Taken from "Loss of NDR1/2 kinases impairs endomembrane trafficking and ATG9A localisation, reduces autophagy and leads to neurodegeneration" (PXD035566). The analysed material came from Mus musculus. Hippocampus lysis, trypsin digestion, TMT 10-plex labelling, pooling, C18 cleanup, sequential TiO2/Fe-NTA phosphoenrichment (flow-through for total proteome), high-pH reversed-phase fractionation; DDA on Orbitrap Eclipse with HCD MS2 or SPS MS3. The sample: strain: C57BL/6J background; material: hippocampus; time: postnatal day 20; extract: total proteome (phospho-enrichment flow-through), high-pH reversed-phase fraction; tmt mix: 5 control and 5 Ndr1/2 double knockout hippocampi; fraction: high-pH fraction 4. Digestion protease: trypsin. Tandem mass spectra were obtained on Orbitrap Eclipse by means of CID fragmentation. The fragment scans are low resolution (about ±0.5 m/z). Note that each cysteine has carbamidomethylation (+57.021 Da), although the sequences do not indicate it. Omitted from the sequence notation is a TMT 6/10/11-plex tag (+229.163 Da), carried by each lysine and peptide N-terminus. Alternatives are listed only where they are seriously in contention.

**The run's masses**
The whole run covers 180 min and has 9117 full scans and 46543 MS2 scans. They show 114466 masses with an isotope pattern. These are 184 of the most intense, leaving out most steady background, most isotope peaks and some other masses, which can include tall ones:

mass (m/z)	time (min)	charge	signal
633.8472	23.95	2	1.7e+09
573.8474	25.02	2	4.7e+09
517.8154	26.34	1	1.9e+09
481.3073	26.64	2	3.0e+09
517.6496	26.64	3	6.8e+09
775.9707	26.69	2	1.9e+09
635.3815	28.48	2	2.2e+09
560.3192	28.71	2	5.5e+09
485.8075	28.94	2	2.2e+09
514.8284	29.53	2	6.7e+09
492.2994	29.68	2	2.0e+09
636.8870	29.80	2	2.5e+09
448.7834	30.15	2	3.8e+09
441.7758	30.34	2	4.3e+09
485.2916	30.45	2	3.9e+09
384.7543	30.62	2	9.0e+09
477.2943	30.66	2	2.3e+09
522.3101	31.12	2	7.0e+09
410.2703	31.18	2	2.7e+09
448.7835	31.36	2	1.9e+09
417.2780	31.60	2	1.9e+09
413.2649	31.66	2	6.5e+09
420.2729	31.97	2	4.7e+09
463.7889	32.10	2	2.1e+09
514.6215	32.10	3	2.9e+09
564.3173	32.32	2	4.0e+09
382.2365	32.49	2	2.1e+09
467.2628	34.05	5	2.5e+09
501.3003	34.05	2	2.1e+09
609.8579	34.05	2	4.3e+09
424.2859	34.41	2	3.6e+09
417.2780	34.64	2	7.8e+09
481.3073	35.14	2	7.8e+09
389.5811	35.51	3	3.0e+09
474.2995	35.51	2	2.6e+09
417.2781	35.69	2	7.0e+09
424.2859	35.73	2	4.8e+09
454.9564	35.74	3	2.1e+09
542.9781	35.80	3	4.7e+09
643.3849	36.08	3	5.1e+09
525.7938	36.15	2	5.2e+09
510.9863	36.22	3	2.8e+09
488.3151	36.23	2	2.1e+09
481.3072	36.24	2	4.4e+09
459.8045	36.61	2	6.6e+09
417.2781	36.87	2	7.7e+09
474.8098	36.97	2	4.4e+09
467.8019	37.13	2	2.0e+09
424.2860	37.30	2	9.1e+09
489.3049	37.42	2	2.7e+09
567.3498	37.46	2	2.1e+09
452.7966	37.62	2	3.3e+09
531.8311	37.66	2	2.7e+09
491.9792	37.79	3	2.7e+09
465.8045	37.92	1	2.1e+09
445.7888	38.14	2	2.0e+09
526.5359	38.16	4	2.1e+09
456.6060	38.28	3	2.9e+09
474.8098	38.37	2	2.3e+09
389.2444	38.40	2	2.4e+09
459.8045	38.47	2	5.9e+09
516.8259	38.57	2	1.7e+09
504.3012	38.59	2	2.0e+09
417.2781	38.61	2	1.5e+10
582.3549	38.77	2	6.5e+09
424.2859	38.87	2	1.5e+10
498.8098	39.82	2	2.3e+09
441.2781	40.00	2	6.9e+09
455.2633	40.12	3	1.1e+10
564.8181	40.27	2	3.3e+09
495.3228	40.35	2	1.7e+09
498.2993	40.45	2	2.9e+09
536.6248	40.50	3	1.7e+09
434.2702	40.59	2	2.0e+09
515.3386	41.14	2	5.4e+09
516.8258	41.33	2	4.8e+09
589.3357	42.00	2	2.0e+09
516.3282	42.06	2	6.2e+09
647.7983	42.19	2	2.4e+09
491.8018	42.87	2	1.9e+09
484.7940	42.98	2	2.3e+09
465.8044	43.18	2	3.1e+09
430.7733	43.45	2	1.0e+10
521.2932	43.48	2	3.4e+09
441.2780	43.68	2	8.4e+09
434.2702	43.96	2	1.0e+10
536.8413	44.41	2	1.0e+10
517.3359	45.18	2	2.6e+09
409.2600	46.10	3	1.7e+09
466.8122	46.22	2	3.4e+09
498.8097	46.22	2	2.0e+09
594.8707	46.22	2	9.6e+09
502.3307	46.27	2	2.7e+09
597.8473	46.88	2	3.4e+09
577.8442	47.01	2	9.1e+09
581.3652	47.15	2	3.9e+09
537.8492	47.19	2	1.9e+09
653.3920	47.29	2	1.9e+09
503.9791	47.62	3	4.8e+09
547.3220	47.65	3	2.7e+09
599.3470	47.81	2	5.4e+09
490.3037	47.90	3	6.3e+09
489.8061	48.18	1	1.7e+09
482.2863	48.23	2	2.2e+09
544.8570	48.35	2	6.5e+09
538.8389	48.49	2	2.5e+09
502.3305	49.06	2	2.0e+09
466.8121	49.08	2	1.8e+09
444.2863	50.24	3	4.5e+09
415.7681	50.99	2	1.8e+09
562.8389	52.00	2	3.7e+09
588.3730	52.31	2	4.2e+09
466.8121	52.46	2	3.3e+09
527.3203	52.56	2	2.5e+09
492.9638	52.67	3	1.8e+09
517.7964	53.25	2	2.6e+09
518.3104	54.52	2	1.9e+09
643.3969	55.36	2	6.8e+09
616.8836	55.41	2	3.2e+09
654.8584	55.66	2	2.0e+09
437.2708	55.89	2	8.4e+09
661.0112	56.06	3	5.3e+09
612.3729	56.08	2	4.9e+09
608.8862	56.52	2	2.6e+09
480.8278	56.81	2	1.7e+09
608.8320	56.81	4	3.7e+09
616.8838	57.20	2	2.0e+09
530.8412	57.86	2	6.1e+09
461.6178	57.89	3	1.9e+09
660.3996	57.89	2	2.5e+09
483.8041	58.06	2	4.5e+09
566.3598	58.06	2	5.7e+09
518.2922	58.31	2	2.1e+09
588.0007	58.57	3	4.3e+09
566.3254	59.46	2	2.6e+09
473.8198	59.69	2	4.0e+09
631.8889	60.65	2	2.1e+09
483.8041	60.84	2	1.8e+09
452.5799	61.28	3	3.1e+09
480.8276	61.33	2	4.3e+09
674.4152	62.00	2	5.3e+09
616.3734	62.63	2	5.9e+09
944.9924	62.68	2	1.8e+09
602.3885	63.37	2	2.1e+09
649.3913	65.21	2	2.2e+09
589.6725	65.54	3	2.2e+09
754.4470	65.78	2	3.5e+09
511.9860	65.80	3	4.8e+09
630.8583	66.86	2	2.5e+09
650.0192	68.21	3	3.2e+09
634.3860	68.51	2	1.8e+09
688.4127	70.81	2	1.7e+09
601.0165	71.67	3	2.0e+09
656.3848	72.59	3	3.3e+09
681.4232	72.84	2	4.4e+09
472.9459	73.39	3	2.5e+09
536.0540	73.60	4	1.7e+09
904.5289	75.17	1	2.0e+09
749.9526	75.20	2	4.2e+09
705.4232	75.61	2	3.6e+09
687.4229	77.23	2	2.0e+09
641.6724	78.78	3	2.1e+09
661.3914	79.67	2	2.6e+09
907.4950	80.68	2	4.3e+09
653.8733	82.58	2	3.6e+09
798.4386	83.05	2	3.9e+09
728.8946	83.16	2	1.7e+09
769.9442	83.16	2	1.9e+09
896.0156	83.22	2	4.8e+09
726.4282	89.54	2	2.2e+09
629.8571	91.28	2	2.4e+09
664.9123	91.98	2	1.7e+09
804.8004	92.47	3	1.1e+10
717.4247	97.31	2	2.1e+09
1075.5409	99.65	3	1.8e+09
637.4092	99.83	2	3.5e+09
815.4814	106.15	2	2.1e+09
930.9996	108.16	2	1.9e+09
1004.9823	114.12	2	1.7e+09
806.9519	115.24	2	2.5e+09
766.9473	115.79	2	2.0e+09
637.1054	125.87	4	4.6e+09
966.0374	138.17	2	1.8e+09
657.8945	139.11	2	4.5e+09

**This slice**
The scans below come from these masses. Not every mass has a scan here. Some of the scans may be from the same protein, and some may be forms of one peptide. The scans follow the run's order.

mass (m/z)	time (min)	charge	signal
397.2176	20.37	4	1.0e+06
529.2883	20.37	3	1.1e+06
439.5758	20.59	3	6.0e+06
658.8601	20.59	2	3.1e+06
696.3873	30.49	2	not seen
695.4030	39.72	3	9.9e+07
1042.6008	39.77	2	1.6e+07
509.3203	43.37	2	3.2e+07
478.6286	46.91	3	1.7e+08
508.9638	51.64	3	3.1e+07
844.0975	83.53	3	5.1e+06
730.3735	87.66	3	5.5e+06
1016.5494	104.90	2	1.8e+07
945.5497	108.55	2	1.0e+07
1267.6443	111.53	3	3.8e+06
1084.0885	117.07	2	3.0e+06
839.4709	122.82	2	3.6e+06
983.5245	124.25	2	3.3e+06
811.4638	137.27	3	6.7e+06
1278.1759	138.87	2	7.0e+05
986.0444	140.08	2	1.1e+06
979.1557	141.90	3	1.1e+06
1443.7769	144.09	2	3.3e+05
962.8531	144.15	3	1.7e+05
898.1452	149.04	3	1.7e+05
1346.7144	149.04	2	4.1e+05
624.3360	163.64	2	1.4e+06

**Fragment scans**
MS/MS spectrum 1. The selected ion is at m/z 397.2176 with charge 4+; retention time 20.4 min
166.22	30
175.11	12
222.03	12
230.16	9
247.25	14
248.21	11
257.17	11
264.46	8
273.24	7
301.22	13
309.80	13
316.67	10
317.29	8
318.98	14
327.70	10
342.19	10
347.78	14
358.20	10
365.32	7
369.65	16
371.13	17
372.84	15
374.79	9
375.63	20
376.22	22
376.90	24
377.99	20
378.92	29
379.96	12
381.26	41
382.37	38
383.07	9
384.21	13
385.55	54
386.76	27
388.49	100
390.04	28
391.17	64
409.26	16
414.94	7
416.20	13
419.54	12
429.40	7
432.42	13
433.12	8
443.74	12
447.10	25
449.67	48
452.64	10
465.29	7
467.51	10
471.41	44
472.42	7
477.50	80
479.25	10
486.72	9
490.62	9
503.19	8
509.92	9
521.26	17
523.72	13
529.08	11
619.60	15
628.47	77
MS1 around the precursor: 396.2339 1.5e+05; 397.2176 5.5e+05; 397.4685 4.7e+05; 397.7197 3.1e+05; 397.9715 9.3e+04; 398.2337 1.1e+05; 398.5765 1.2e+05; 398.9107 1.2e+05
Candidates:
#1 GRYPNHSVDRR (confidence 95%)
From: Scaffold attachment factor B1 (Safb, D3YXK2)
Explained peaks:
y2++: 166.22
y1: 175.11
y4++: 273.24
y5++: 316.67
b8+++: 381.26
y6++: 385.55
b5++: 409.26
b10+++: 471.41
b7++: 521.26
b9++: 628.47

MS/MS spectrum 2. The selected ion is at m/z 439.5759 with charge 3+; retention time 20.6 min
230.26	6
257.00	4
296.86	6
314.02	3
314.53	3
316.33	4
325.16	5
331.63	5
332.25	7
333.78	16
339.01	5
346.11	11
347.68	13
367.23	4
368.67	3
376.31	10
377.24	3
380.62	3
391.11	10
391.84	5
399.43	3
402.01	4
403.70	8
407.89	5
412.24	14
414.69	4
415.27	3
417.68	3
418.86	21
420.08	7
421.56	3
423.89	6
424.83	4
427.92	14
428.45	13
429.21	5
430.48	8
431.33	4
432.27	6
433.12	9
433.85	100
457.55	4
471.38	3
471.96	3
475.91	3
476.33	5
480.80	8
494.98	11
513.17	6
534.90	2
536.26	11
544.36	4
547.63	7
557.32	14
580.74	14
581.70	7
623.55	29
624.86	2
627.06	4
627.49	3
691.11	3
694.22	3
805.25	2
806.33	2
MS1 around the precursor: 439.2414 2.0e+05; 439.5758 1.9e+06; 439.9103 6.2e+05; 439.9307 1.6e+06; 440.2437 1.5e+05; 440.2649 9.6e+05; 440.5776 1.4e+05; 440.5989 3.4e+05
Candidates:
#1 AQQHSCK (confidence 95%)
From: Pituitary adenylate cyclase-activating polypeptide type I receptor (Adcyap1r1, P70205)
Explained peaks:
b4++: 347.68
y1: 376.31
y1 iso1: 377.24
b5++: 391.11
b2-NH3: 412.24
parent-H2O+++: 433.85
y2: 536.26
b3: 557.32
y3: 623.55

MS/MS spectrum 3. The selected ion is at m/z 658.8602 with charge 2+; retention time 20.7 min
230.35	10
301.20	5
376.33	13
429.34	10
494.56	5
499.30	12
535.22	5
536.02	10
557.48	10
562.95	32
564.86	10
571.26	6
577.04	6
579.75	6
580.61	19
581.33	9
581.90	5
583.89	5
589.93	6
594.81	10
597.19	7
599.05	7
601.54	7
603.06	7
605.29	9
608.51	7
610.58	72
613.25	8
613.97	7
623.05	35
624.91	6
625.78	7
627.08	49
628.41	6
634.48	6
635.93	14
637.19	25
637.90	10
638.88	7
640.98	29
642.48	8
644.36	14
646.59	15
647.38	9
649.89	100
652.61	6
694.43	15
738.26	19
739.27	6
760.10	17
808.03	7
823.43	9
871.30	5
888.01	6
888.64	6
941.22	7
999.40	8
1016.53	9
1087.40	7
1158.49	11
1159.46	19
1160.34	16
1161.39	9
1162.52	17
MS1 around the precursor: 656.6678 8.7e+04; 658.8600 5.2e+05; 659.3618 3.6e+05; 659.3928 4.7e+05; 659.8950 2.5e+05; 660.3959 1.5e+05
Same neutral mass as scan 2, in a different charge state and at about the same time. Recurring here: scan 2's b3, y1 and y3.
Candidates:
#1 AQQHSCK (confidence 99%)
From: Pituitary adenylate cyclase-activating polypeptide type I receptor (Adcyap1r1, P70205)
Explained peaks:
b1: 301.20
y1: 376.33
b2: 429.34
b3: 557.48
y3-H2O: 605.29
y3: 623.05
parent-H2O++: 649.89
b4: 694.43
y5: 888.64
y6: 1016.53

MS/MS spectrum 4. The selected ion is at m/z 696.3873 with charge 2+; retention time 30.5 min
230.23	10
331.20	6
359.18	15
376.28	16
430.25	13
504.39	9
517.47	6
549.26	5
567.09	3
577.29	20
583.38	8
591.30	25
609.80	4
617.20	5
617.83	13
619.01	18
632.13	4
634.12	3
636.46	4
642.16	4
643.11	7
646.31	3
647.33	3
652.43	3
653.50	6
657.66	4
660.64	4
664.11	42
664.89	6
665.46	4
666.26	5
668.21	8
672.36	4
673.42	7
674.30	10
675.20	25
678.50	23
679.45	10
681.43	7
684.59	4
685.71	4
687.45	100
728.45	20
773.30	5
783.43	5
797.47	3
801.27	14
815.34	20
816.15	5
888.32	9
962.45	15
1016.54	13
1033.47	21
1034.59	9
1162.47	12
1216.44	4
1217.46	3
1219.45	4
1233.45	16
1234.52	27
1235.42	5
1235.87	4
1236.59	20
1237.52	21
Candidates:
#1 EAFSHSQK (confidence 99%)
From: Trafficking protein particle complex 8 (Trappc8, A0A286YCX6)
Explained peaks:
a1: 331.20
b1: 359.18
y1: 376.28
b2: 430.25
y2: 504.39
y7++: 517.47
a3: 549.26
b3: 577.29
y3: 591.30
b4-H2O: 646.31
b4: 664.11
parent-H2O++: 687.45
y4: 728.45
a5: 773.30
b5-H2O: 783.43
y5-H2O: 797.47
b5: 801.27
y5: 815.34
y5 iso1: 816.15
b6: 888.32
y6: 962.45
b7: 1016.54
y7: 1033.47
y7 iso1: 1034.59

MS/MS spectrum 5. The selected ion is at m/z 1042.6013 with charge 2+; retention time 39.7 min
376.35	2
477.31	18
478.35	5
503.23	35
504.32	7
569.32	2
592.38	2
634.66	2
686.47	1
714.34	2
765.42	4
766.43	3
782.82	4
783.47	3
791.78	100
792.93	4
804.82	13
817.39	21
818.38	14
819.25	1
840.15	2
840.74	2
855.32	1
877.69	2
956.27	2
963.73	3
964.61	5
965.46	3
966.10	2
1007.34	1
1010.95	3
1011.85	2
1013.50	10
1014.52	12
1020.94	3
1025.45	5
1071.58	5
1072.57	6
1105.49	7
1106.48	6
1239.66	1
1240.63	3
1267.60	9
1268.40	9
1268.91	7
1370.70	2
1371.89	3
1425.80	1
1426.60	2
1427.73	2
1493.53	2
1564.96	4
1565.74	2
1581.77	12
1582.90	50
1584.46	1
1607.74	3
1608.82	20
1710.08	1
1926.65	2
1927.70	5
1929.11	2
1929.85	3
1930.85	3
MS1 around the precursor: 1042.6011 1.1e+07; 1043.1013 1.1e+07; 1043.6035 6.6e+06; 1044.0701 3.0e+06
Candidates:
#1 TGDPNKPVPQDTK (confidence 99%)
From: Neuroligin-3 (Nlgn3, Q8BYM5)
Explained peaks:
y2: 477.31
y2 iso1: 478.35
b3: 503.23
b3 iso1: 504.32
y3: 592.38
b5: 714.34
y10++: 791.78
b11++: 804.82
y5: 817.39
y5 iso1: 818.38
y12++: 877.69
y7: 1013.50
b6: 1071.58
b8: 1267.60
y10-NH3: 1564.96
y10: 1581.77
b11: 1607.74

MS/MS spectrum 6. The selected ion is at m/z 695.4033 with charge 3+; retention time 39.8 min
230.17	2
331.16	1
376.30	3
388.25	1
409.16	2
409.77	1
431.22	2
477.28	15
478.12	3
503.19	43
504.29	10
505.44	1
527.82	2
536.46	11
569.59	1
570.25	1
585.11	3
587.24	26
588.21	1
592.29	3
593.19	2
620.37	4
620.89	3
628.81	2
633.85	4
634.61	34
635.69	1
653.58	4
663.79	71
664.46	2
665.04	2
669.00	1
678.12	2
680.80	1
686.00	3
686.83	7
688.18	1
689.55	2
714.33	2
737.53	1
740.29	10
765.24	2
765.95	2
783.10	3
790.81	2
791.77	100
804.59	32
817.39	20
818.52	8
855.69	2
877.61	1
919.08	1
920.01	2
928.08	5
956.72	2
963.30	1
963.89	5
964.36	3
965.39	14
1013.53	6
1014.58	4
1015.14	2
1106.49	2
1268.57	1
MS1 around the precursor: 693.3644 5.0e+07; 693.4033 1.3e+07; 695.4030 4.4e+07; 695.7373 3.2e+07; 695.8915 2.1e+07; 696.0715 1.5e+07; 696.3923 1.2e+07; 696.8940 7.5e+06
Same neutral mass as scan 5, at another charge and at about the same time. Recurring here: scan 5's b3, b11++, y2, y3, y5, y7 and y10++.
Candidates:
#1 TGDPNKPVPQDTK (confidence 99%)
From: Neuroligin-3 (Nlgn3, Q8BYM5)
Explained peaks:
y1: 376.30
y2: 477.28
y2 iso1: 478.12
b3: 503.19
b3 iso1: 504.29
b6++: 536.46
y3: 592.29
b8++: 634.61
y8++: 686.00
y10++: 791.77
b11++: 804.59
y5: 817.39
y5 iso1: 818.52
y7: 1013.53
y7 iso1: 1014.58

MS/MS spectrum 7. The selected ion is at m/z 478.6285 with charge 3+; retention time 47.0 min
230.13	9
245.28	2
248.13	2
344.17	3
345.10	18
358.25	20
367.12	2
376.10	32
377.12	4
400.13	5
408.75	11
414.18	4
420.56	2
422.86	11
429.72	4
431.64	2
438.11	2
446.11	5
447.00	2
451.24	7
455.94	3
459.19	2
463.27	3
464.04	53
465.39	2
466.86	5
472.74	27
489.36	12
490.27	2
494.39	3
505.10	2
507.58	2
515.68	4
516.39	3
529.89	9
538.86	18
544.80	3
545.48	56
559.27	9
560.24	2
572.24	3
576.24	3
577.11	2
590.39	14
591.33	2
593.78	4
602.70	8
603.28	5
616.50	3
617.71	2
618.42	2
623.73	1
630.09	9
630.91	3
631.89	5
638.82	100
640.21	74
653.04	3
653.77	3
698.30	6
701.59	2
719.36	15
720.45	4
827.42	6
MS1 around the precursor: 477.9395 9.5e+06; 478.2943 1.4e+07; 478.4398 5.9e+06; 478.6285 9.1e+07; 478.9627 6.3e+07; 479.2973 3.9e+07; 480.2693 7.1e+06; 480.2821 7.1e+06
Candidates:
#1 DTLRETIK (confidence 99%)
From: Neuroligin-3 (Nlgn3, Q8BYM5)
Explained peaks:
b1: 345.10
b4++ or y1-H2O: 358.25
y1: 376.10
y1 iso1: 377.12
b5++: 422.86
b2: 446.11
b2 iso1: 447.00
parent-H2O+++: 472.74
y2: 489.36
y2 iso1: 490.27
b7++: 529.89
y7++: 545.48
b3: 559.27
b3 iso1: 560.24
y3: 590.39
y3 iso1: 591.33
y4: 719.36
y4 iso1: 720.45
b5-NH3: 827.42

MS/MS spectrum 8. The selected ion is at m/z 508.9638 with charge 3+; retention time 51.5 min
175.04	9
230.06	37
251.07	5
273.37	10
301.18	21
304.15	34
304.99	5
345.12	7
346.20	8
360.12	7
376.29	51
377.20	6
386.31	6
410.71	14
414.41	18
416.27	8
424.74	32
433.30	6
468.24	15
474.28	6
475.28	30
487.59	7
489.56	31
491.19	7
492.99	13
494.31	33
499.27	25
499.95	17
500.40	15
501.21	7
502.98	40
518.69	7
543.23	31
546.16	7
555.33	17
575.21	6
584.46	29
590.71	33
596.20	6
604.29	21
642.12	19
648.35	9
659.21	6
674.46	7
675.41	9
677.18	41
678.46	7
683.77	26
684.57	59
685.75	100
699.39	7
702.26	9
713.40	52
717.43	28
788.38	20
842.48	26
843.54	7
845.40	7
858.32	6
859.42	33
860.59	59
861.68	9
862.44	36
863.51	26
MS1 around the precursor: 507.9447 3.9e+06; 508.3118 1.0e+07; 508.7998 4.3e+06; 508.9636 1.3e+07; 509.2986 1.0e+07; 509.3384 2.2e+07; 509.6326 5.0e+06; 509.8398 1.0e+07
Candidates:
#1 DRAFESTLK (confidence 99%)
From: Diacylglycerol kinase eta (Dgkh, D3YXJ0)
Explained peaks:
b1: 345.12
y1: 376.29
y1 iso1: 377.20
b5++: 424.74
y2: 489.56
parent-H2O+++: 502.98
b3-NH3: 555.33
y3 or y8++: 590.71

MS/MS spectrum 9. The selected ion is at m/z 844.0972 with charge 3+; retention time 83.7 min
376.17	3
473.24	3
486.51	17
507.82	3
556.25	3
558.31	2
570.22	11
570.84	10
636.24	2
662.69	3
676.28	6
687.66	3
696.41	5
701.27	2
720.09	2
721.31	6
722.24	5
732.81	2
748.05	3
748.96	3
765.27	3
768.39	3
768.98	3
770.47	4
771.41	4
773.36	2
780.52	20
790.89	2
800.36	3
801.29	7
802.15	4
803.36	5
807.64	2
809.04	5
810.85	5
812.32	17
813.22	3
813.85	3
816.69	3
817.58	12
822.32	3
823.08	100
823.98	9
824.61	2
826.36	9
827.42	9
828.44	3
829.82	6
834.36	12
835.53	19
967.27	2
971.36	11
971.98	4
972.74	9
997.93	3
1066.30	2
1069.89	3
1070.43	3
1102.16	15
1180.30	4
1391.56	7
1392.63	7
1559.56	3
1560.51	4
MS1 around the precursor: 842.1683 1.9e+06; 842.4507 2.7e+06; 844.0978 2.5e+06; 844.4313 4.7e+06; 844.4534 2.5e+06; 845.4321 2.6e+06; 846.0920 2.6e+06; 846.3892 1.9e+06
Candidates:
#1 TNLYIHPAPDLATEEVSQM[Oxidation]R (confidence 99%)
From: Diacylglycerol kinase eta (Dgkh, D3YXJ0)
Explained peaks:
b6++: 486.51
b3: 558.31
b8++: 570.22
y5: 636.24
b10++: 676.28
y12++: 696.41
b4: 721.31
b11++: 732.81
y6: 765.27
b12++: 768.39
y14++: 780.52
b5: 834.36
b6: 971.36
y9: 1066.30
y12: 1391.56
y12 iso1: 1392.63
y14: 1559.56
y14 iso1: 1560.51

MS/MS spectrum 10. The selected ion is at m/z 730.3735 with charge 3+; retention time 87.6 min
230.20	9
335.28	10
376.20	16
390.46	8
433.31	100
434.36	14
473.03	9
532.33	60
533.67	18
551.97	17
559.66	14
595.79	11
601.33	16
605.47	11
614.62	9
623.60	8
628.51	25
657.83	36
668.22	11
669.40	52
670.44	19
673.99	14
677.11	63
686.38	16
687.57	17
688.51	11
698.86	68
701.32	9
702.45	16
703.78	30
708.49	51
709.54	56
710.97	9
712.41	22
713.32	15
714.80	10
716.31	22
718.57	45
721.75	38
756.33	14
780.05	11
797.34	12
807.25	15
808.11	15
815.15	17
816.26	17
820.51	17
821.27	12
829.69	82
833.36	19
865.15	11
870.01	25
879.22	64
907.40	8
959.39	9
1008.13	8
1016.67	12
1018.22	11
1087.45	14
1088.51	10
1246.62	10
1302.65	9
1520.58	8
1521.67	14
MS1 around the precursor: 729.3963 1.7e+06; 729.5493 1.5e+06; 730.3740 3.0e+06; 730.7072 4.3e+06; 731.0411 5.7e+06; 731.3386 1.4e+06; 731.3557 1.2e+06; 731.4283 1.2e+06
Candidates:
#1 EYFSW[Oxidation]EGTFQHVGK (confidence 65%)
From: Elongation factor 1-gamma (Eef1g, Q9D8N0), if the peptide is right
Explained peaks:
y4++ or b3++: 335.28
y1: 376.20
y2: 433.31
y2 iso1: 434.36
y3: 532.33
y8++: 551.97
b8++: 623.60
y4 or b3: 669.40
y10-H2O++: 708.49
b4: 756.33
y5: 797.34
b11-H2O++: 820.51
b11++: 829.69
b12-H2O++: 870.01
b12++: 879.22
b6: 1087.45
b6 iso1: 1088.51
b10 or y11: 1520.58

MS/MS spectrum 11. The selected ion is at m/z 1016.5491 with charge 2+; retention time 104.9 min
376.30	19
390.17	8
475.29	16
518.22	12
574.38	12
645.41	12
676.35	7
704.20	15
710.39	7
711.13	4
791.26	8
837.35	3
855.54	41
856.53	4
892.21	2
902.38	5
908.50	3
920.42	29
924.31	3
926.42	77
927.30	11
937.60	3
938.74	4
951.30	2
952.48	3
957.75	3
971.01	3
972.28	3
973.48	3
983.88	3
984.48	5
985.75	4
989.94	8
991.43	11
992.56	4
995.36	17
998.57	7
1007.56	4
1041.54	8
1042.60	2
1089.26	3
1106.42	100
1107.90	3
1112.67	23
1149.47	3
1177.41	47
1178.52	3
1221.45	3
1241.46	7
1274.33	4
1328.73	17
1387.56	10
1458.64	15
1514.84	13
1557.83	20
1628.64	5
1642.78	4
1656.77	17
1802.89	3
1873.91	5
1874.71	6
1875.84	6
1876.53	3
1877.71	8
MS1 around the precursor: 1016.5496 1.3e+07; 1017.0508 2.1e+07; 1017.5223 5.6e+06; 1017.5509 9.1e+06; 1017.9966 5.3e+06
Candidates:
#1 CQWSEADAPLAVVK (confidence 99%)
From: Scaffold attachment factor B1 (Safb, D3YXK2) (or a close relative)
Explained peaks:
y1: 376.30
b1: 390.17
y2: 475.29
b2: 518.22
y3: 574.38
y4: 645.41
a3: 676.35
b3: 704.20
b4: 791.26
y6: 855.54
y6 iso1: 856.53
b5-H2O: 902.38
y7-H2O: 908.50
b5: 920.42
y7: 926.42
y7 iso1: 927.30
b6: 991.43
b6 iso1: 992.56
parent-H2O++: 1007.56
y8: 1041.54
y8 iso1: 1042.60
b7: 1106.42
y9: 1112.67
a8: 1149.47
b8: 1177.41
b8 iso1: 1178.52
y11: 1328.73
b10: 1387.56
b11: 1458.64
y12: 1514.84
b12: 1557.83
y13: 1642.78
b13: 1656.77

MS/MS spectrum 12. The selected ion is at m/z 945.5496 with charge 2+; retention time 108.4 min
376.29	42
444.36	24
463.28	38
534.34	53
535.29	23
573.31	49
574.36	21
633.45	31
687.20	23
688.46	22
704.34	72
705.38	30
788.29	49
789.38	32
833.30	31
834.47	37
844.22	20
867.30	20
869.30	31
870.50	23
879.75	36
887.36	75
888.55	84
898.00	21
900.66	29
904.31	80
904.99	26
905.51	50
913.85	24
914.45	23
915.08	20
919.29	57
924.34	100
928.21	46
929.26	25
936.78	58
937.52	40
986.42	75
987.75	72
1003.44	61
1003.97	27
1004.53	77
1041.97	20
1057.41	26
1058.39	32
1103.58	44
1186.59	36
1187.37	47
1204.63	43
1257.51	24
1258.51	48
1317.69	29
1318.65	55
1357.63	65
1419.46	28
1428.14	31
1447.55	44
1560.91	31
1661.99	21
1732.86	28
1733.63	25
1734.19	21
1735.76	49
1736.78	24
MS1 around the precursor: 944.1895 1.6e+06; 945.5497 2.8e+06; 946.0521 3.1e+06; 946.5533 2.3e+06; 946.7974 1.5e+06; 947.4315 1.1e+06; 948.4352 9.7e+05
Candidates:
#1 TLENTVVAEAVASK (confidence 99%)
From: Diacylglycerol kinase eta (Dgkh, D3YXJ0)
Explained peaks:
y1: 376.29
y2: 463.28
y3: 534.34
y3 iso1: 535.29
b3: 573.31
b3 iso1: 574.36
y4: 633.45
b4: 687.20
y5: 704.34
y5 iso1: 705.38
b5: 788.29
b5 iso1: 789.38
y6: 833.30
b6-H2O: 869.30
b6: 887.36
y7: 904.31
parent-H2O++: 936.78
b7: 986.42
y8: 1003.44
b8: 1057.41
b9: 1186.59
b10: 1257.51
y11: 1317.69

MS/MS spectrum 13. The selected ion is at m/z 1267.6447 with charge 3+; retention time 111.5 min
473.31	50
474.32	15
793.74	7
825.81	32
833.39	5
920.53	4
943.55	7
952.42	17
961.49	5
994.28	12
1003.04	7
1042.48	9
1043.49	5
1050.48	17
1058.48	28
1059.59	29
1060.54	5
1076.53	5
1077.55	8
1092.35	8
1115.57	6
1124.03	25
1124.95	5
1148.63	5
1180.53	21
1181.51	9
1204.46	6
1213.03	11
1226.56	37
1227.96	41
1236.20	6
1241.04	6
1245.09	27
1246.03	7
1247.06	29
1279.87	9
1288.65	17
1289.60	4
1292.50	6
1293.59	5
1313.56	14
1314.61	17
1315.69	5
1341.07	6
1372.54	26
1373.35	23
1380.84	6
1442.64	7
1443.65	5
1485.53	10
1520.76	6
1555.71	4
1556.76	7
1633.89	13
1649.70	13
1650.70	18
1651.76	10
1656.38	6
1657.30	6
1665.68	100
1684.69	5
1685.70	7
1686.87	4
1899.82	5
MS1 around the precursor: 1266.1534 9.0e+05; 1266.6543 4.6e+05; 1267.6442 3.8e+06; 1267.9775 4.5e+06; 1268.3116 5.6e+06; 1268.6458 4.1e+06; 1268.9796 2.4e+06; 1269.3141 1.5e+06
Candidates:
#1 FGAYM[Oxidation]QVHIQNDGPVTIELESPAPGAASSDPK (confidence 90%)
From: D-aminoacyl-tRNA deacylase 1 (Dtd1, Q9DD18)
Explained peaks:
y2: 473.31
y2 iso1: 474.32
b12++: 825.81
y6: 833.39
y25+++: 920.53
b15++: 952.42
y8: 961.49
b7: 1042.48
b7 iso1: 1043.49
b17-NH3++ or b17-H2O++: 1050.48
y9: 1058.48
y20++: 1076.53
b18++: 1124.03
b19++: 1180.53
y11: 1226.56
b20++: 1245.09
b9: 1292.50
b9 iso1: 1293.59
y12: 1313.56
b23++: 1372.54
y13: 1442.64
y13 iso1: 1443.65
y14: 1555.71
b12: 1649.70
y15: 1684.69

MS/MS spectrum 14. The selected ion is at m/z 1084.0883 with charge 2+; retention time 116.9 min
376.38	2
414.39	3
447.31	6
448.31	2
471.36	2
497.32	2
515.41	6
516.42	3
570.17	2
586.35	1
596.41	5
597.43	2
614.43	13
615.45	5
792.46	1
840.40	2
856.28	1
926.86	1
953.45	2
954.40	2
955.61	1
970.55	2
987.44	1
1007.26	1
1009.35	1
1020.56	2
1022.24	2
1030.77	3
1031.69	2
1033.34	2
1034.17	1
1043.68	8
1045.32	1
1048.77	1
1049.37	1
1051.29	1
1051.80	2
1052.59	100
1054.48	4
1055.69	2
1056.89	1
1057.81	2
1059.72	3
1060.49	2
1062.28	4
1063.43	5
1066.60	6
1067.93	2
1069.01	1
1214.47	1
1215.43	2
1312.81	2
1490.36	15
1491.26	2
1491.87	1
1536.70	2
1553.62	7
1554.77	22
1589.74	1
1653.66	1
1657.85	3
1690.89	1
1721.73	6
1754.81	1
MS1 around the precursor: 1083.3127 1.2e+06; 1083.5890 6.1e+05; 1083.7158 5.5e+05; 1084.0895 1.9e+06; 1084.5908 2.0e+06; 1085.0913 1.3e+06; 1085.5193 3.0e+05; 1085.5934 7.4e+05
Candidates:
#1 ALTVPELTQQ[Deamidated]M[Oxidation]FDAK (confidence 50%)
#2 ALTVPELTQ[Deamidated]QM[Oxidation]FDAK (confidence 40%)
From: Tubulin beta-4B chain (Tubb4b, P68372) (or a close relative)
Explained peaks under the best match:
y1: 376.38
b2: 414.39
y2: 447.31
y2 iso1: 448.31
b3-H2O: 497.32
b3: 515.41
b3 iso1: 516.42
b4-H2O: 596.41
b4-H2O iso1: 597.43
b4: 614.43
b4 iso1: 615.45
b6: 840.40
b8: 1054.48
y11: 1553.62

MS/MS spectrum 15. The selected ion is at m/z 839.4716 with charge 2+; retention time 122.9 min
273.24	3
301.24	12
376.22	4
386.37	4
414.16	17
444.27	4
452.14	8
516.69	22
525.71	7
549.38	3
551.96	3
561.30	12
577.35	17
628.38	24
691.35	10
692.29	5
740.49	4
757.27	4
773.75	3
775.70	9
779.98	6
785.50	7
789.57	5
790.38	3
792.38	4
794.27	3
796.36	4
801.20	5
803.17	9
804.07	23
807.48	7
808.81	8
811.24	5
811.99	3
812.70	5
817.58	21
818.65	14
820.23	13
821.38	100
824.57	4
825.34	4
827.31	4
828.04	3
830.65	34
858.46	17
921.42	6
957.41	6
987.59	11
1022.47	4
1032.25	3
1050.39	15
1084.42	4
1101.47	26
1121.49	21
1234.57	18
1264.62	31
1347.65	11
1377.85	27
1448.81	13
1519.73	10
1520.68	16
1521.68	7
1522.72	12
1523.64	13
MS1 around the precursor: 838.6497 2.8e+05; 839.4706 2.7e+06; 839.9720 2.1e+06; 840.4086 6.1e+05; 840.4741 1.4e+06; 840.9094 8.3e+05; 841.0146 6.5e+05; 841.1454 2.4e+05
Candidates:
#1 ALYNETEALLVGR (confidence 99%)
From: Diacylglycerol kinase eta (Dgkh, D3YXJ0)
Explained peaks:
a1: 273.24
b1: 301.24
a2: 386.37
b2: 414.16
y4: 444.27
a3: 549.38
b3: 577.35
y6: 628.38
b4: 691.35
b4 iso1: 692.29
y7-NH3: 740.49
y7: 757.27
a5: 792.38
b5-NH3: 803.17
b5: 820.23
parent-H2O++: 830.65
y8: 858.46
b6: 921.42
y9: 987.59
a7: 1022.47
b7: 1050.39
y10-NH3: 1084.42
y10: 1101.47
b8: 1121.49
b9: 1234.57
y11: 1264.62
b10: 1347.65
y12: 1377.85

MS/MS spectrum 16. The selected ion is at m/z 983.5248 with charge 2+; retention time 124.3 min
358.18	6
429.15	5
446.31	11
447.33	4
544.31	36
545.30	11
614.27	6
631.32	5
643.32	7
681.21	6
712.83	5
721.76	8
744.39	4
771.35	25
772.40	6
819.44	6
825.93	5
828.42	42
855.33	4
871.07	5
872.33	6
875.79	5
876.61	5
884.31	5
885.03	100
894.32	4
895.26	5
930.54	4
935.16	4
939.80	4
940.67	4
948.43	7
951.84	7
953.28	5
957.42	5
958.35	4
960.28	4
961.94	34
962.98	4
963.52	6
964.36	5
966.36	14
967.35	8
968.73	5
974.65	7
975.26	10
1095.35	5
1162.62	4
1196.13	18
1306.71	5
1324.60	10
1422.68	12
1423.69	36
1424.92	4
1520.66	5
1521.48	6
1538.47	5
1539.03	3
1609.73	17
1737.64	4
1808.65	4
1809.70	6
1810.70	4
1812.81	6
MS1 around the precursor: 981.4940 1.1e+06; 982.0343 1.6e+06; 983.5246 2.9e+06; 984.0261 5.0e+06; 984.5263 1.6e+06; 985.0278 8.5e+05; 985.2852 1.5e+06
Candidates:
#1 QADVQTLSTAFEAVTR (confidence 99%)
From: Membrane-associated phosphatidylinositol transfer protein 1 (Pitpnm1, O35954)
Explained peaks:
y4: 446.31
y4 iso1: 447.33
b3: 544.31
b3 iso1: 545.30
b4: 643.32
b5: 771.35
b5 iso1: 772.40
b6-NH3: 855.33
b6: 872.33
a7: 957.42
y9-H2O: 963.52
parent-H2O++: 974.65
parent-NH3++: 975.26
y12-NH3: 1306.71
y13: 1422.68

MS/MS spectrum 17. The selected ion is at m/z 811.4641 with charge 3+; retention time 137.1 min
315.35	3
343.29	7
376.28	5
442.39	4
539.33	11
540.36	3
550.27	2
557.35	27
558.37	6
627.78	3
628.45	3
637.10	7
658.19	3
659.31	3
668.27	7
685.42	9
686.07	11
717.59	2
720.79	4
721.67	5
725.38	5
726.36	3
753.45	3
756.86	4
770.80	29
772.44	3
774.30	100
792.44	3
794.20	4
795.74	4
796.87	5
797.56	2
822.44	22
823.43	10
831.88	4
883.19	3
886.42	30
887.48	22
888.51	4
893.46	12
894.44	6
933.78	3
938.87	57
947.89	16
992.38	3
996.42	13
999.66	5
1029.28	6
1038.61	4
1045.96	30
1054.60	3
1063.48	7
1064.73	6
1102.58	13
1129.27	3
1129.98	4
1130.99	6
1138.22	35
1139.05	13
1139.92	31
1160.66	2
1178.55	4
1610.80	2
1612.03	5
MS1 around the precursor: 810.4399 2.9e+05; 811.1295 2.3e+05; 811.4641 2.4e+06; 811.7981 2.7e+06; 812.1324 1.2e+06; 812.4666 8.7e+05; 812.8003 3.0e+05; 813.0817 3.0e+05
Candidates:
#1 IVDTIDIVRDAVAPGEYK (confidence 99%)
From: Membrane-associated phosphatidylinositol transfer protein 1 (Pitpnm1, O35954)
Explained peaks:
b1: 343.29
y1: 376.28
b2: 442.39
y2: 539.33
y2 iso1: 540.36
b3: 557.35
b3 iso1: 558.37
b9++: 627.78
y3: 668.27
b10++: 685.42
y11++: 717.59
y4: 725.38
y4 iso1: 726.36
b5-H2O: 753.45
b12++: 770.80
y12++: 774.30
y5: 822.44
y5 iso1: 823.43
b15++: 883.19
b6: 886.42
b6 iso1: 887.48
y6: 893.46
y6 iso1: 894.44
y15++: 938.87
b16++: 947.89
y16++: 996.42
b7: 999.66
b17++: 1029.28
y17++: 1045.96
y8: 1063.48
y9: 1178.55
b13: 1610.80

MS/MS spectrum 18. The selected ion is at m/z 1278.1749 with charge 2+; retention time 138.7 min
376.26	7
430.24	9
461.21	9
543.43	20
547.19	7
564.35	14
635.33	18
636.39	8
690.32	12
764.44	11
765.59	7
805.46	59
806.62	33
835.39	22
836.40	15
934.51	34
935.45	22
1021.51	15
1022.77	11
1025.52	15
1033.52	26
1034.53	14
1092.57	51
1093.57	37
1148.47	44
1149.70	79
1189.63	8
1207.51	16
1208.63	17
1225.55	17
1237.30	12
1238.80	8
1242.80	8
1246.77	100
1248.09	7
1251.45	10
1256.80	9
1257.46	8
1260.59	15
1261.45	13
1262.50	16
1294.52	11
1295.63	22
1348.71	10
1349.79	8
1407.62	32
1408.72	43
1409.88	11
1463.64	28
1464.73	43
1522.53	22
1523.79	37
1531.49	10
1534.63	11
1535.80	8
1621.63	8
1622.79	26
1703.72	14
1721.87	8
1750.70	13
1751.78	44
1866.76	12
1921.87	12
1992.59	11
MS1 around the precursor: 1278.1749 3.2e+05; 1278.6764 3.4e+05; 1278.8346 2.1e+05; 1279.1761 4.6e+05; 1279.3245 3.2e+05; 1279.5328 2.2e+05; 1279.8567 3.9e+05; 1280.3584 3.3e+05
Candidates:
#1 SLIFDEVDLSDASVAEASTK (confidence 99%)
From: Diacylglycerol kinase eta (Dgkh, D3YXJ0)
Explained peaks:
y1: 376.26
b2: 430.24
b3: 543.43
y3-NH3: 547.19
y3: 564.35
y4: 635.33
y4 iso1: 636.39
b4: 690.32
y5: 764.44
y5 iso1: 765.59
b5: 805.46
b5 iso1: 806.62
y6: 835.39
y6 iso1: 836.40
y7 or b6: 934.51
y8: 1021.51
b7: 1033.52
b7 iso1: 1034.53
y9: 1092.57
y9 iso1: 1093.57
b8: 1148.47
y10-H2O: 1189.63
y10: 1207.51
y11: 1294.52
b10: 1348.71
b10 iso1: 1349.79
y12: 1407.62
b11: 1463.64
y13: 1522.53
b12: 1534.63
b12 iso1: 1535.80
b13 or y14: 1621.63
y15: 1750.70

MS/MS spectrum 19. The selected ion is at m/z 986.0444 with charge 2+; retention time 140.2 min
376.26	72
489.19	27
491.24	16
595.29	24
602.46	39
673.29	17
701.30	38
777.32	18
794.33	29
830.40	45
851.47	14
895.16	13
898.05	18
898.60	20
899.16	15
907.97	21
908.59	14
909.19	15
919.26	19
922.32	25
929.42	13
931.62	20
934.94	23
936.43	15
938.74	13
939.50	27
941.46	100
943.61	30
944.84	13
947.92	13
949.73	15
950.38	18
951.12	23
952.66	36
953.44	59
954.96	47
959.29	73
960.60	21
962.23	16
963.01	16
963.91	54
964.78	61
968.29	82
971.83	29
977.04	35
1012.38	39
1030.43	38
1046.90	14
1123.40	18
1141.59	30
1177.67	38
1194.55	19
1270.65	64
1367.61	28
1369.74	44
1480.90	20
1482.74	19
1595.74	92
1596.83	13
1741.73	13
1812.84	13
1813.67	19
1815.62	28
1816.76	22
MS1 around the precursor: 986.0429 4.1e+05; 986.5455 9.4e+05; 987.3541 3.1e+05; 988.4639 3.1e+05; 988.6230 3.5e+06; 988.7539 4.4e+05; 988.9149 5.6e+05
Candidates:
#1 TGTLVEEAFW[Trp->Kynurenin]IDK (confidence 90%)
From: Apoptotic chromatin condensation inducer in the nucleus (Acin1, Q9JIX8)
Explained peaks:
y1: 376.26
b3: 489.19
y2: 491.24
b4: 602.46
a5: 673.29
b5: 701.30
y4-NH3: 777.32
y4: 794.33
b6: 830.40
y5: 941.46
b7: 959.29
parent-H2O++: 977.04
y6: 1012.38
b8: 1030.43
y7: 1141.59
b9: 1177.67
y8: 1270.65
b10: 1367.61
y9: 1369.74
b11: 1480.90
y10: 1482.74
b12: 1595.74
b12 iso1: 1596.83

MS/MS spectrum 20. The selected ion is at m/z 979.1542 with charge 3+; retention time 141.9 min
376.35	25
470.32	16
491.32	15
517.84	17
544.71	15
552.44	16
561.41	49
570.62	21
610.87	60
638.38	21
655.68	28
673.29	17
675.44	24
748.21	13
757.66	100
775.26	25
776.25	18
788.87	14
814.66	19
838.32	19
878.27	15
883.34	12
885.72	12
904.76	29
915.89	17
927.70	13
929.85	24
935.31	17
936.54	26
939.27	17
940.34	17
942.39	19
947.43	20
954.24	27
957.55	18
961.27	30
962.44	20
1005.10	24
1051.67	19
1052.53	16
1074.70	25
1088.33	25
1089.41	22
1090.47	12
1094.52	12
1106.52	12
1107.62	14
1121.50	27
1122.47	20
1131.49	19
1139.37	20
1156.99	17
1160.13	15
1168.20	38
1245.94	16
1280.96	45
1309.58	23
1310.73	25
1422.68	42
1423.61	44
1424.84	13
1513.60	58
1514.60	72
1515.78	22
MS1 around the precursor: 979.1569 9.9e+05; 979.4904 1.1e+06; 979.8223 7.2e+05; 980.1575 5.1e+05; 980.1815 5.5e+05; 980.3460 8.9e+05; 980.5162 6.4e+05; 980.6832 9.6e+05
Candidates:
#1 YSNEDTLSVALPYFW[Oxidation]EHFDK (confidence 70%)
From: Elongation factor 1-gamma (Eef1g, Q9D8N0), if the peptide is right
Explained peaks:
y1: 376.35
y2: 491.32
y3: 638.38
b10++: 655.68
y9++: 757.66
y4: 775.26
b5: 838.32
b14++: 915.89
b6: 939.27
y13++: 942.39
y6: 1106.52
b8-H2O: 1121.50
b8: 1139.37
b19++: 1280.96
b10: 1309.58
b11: 1422.68
b11 iso1: 1423.61
y9: 1513.60

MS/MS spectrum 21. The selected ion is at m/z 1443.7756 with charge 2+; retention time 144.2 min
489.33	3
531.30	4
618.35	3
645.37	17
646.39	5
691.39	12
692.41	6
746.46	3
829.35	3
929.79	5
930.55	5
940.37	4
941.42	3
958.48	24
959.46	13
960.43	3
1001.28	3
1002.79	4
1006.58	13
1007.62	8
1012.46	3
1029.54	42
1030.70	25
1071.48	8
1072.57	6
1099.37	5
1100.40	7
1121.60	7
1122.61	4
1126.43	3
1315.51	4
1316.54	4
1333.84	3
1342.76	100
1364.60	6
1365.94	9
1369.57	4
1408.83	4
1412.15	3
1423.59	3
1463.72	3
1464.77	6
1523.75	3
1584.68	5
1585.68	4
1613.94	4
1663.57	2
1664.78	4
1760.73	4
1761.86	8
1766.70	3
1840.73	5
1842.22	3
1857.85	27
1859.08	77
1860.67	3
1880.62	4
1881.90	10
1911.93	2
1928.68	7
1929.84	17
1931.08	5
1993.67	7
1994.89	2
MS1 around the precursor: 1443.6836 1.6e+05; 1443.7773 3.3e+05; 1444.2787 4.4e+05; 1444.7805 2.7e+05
Candidates:
#1 TSINPSEAPPSIVNEDFLQELK (confidence 99%)
From: Alkyldihydroxyacetonephosphate synthase, peroxisomal (Agps, Q8C0I1)
Explained peaks:
y2: 489.33
b3: 531.30
y3: 618.35
b4: 645.37
b4 iso1: 646.39
y4: 746.46
b6: 829.35
b7-H2O: 940.37
b7: 958.48
b7 iso1: 959.46
y6: 1006.58
y6 iso1: 1007.62
b8-NH3: 1012.46
b8: 1029.54
b8 iso1: 1030.70
y7: 1121.60
y7 iso1: 1122.61
b9: 1126.43
y9: 1364.60
b12: 1423.59
y10: 1463.72
y14: 1857.85
y15-NH3: 1911.93

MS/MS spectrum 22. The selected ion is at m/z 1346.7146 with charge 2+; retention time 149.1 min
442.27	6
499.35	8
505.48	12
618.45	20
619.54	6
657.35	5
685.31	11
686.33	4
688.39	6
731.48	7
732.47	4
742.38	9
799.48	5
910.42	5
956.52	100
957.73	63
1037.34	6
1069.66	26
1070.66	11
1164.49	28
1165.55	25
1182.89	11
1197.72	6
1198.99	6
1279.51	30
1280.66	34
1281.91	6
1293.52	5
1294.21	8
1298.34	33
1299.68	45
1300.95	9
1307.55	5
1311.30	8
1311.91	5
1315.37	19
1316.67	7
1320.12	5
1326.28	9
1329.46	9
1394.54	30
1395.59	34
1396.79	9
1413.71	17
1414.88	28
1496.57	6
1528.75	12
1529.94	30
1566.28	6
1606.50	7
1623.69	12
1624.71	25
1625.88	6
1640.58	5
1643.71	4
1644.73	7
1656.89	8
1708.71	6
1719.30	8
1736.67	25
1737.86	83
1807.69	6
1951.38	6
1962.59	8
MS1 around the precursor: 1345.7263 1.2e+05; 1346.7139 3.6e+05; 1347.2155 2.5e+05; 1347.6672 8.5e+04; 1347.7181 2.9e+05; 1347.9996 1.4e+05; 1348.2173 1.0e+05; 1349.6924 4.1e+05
Candidates:
#1 VLGWGGSYDDDTQLPQILEK (confidence 99%)
From: Diacylglycerol kinase eta (Dgkh, D3YXJ0)
Explained peaks:
b2: 442.27
b3: 499.35
y3: 618.45
y3 iso1: 619.54
a4: 657.35
b4: 685.31
b4 iso1: 686.33
y4: 731.48
b5: 742.38
b6: 799.48
y6: 956.52
y7: 1069.66
y7 iso1: 1070.66
b9: 1164.49
b9 iso1: 1165.55
y19++: 1182.89
y8: 1197.72
b10: 1279.51
y9-H2O: 1280.66
b11: 1394.54
y10: 1413.71
y11: 1528.75
b13-NH3: 1606.50
b13: 1623.69
y12: 1643.71
a14: 1708.71
b14: 1736.67

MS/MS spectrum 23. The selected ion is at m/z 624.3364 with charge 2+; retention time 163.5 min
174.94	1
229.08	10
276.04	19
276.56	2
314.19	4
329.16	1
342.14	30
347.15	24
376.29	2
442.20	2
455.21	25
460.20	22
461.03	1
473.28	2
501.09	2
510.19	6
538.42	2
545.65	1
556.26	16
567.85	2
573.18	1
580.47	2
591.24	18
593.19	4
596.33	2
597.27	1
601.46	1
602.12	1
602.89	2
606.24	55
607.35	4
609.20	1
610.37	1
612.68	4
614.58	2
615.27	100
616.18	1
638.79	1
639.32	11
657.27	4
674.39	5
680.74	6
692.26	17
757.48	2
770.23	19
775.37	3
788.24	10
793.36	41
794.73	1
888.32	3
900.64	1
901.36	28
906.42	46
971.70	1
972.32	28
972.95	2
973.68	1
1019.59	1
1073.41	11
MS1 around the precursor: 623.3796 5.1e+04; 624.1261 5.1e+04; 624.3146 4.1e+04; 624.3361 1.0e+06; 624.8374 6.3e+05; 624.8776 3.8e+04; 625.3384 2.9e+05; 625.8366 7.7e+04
Candidates: unidentified

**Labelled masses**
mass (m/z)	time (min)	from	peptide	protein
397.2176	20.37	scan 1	GRYPNHSVDRR	Safb
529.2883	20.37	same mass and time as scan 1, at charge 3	GRYPNHSVDRR	Safb
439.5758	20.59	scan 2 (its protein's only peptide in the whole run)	AQQHSCK	Adcyap1r1 (rests on one peptide)
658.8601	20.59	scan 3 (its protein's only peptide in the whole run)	AQQHSCK	Adcyap1r1 (rests on one peptide)
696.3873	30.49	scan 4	EAFSHSQK	Trappc8
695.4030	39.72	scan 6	TGDPNKPVPQDTK	Nlgn3
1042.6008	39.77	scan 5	TGDPNKPVPQDTK	Nlgn3
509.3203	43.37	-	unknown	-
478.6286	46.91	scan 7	DTLRETIK	Nlgn3
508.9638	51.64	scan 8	DRAFESTLK	Dgkh
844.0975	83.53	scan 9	TNLYIHPAPDLATEEVSQM[Oxidation]R	Dgkh
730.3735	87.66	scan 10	EYFSW[Oxidation]EGTFQHVGK (uncertain)	Eef1g, if the peptide is right
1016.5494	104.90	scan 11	CQWSEADAPLAVVK	Safb (or a close relative)
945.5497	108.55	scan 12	TLENTVVAEAVASK	Dgkh
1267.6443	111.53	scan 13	FGAYM[Oxidation]QVHIQNDGPVTIELESPAPGAASSDPK	Dtd1
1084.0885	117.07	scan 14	ALTVPELTQQ[Deamidated]M[Oxidation]FDAK (site uncertain)	Tubb4b (or a close relative)
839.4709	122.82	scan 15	ALYNETEALLVGR	Dgkh
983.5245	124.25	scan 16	QADVQTLSTAFEAVTR	Pitpnm1
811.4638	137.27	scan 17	IVDTIDIVRDAVAPGEYK	Pitpnm1
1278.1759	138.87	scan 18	SLIFDEVDLSDASVAEASTK	Dgkh
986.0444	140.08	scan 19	TGTLVEEAFW[Trp->Kynurenin]IDK	Acin1
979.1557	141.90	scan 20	YSNEDTLSVALPYFW[Oxidation]EHFDK (uncertain)	Eef1g, if the peptide is right
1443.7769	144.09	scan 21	TSINPSEAPPSIVNEDFLQELK	Agps
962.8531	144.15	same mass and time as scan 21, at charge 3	TSINPSEAPPSIVNEDFLQELK	Agps
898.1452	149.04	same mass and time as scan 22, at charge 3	VLGWGGSYDDDTQLPQILEK	Dgkh
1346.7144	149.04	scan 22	VLGWGGSYDDDTQLPQILEK	Dgkh
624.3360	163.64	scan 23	unknown	-

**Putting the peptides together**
- Scans 1 and 11: 2 peptides of Scaffold attachment factor B1 (Safb, D3YXK2). These scans cover residues 303-316 and 777-787 of its 937 residues. 1 of the peptides could also come from a close relative.
- Scans 5, 6 and 7: 2 peptides of Neuroligin-3 (Nlgn3, Q8BYM5). These scans cover residues 425-432 and 544-556 of its 825 residues.
- Scans 8, 9, 12, 15, 18 and 22: 6 peptides of Diacylglycerol kinase eta (Dgkh, D3YXJ0). These scans cover residues 99-118, 423-442, 530-543, 941-949, 966-985 and 1048-1060 of its 1211 residues.
- Scans 16 and 17: 2 peptides of Membrane-associated phosphatidylinositol transfer protein 1 (Pitpnm1, O35954). These scans cover residues 137-154 and 450-465 of its 1243 residues.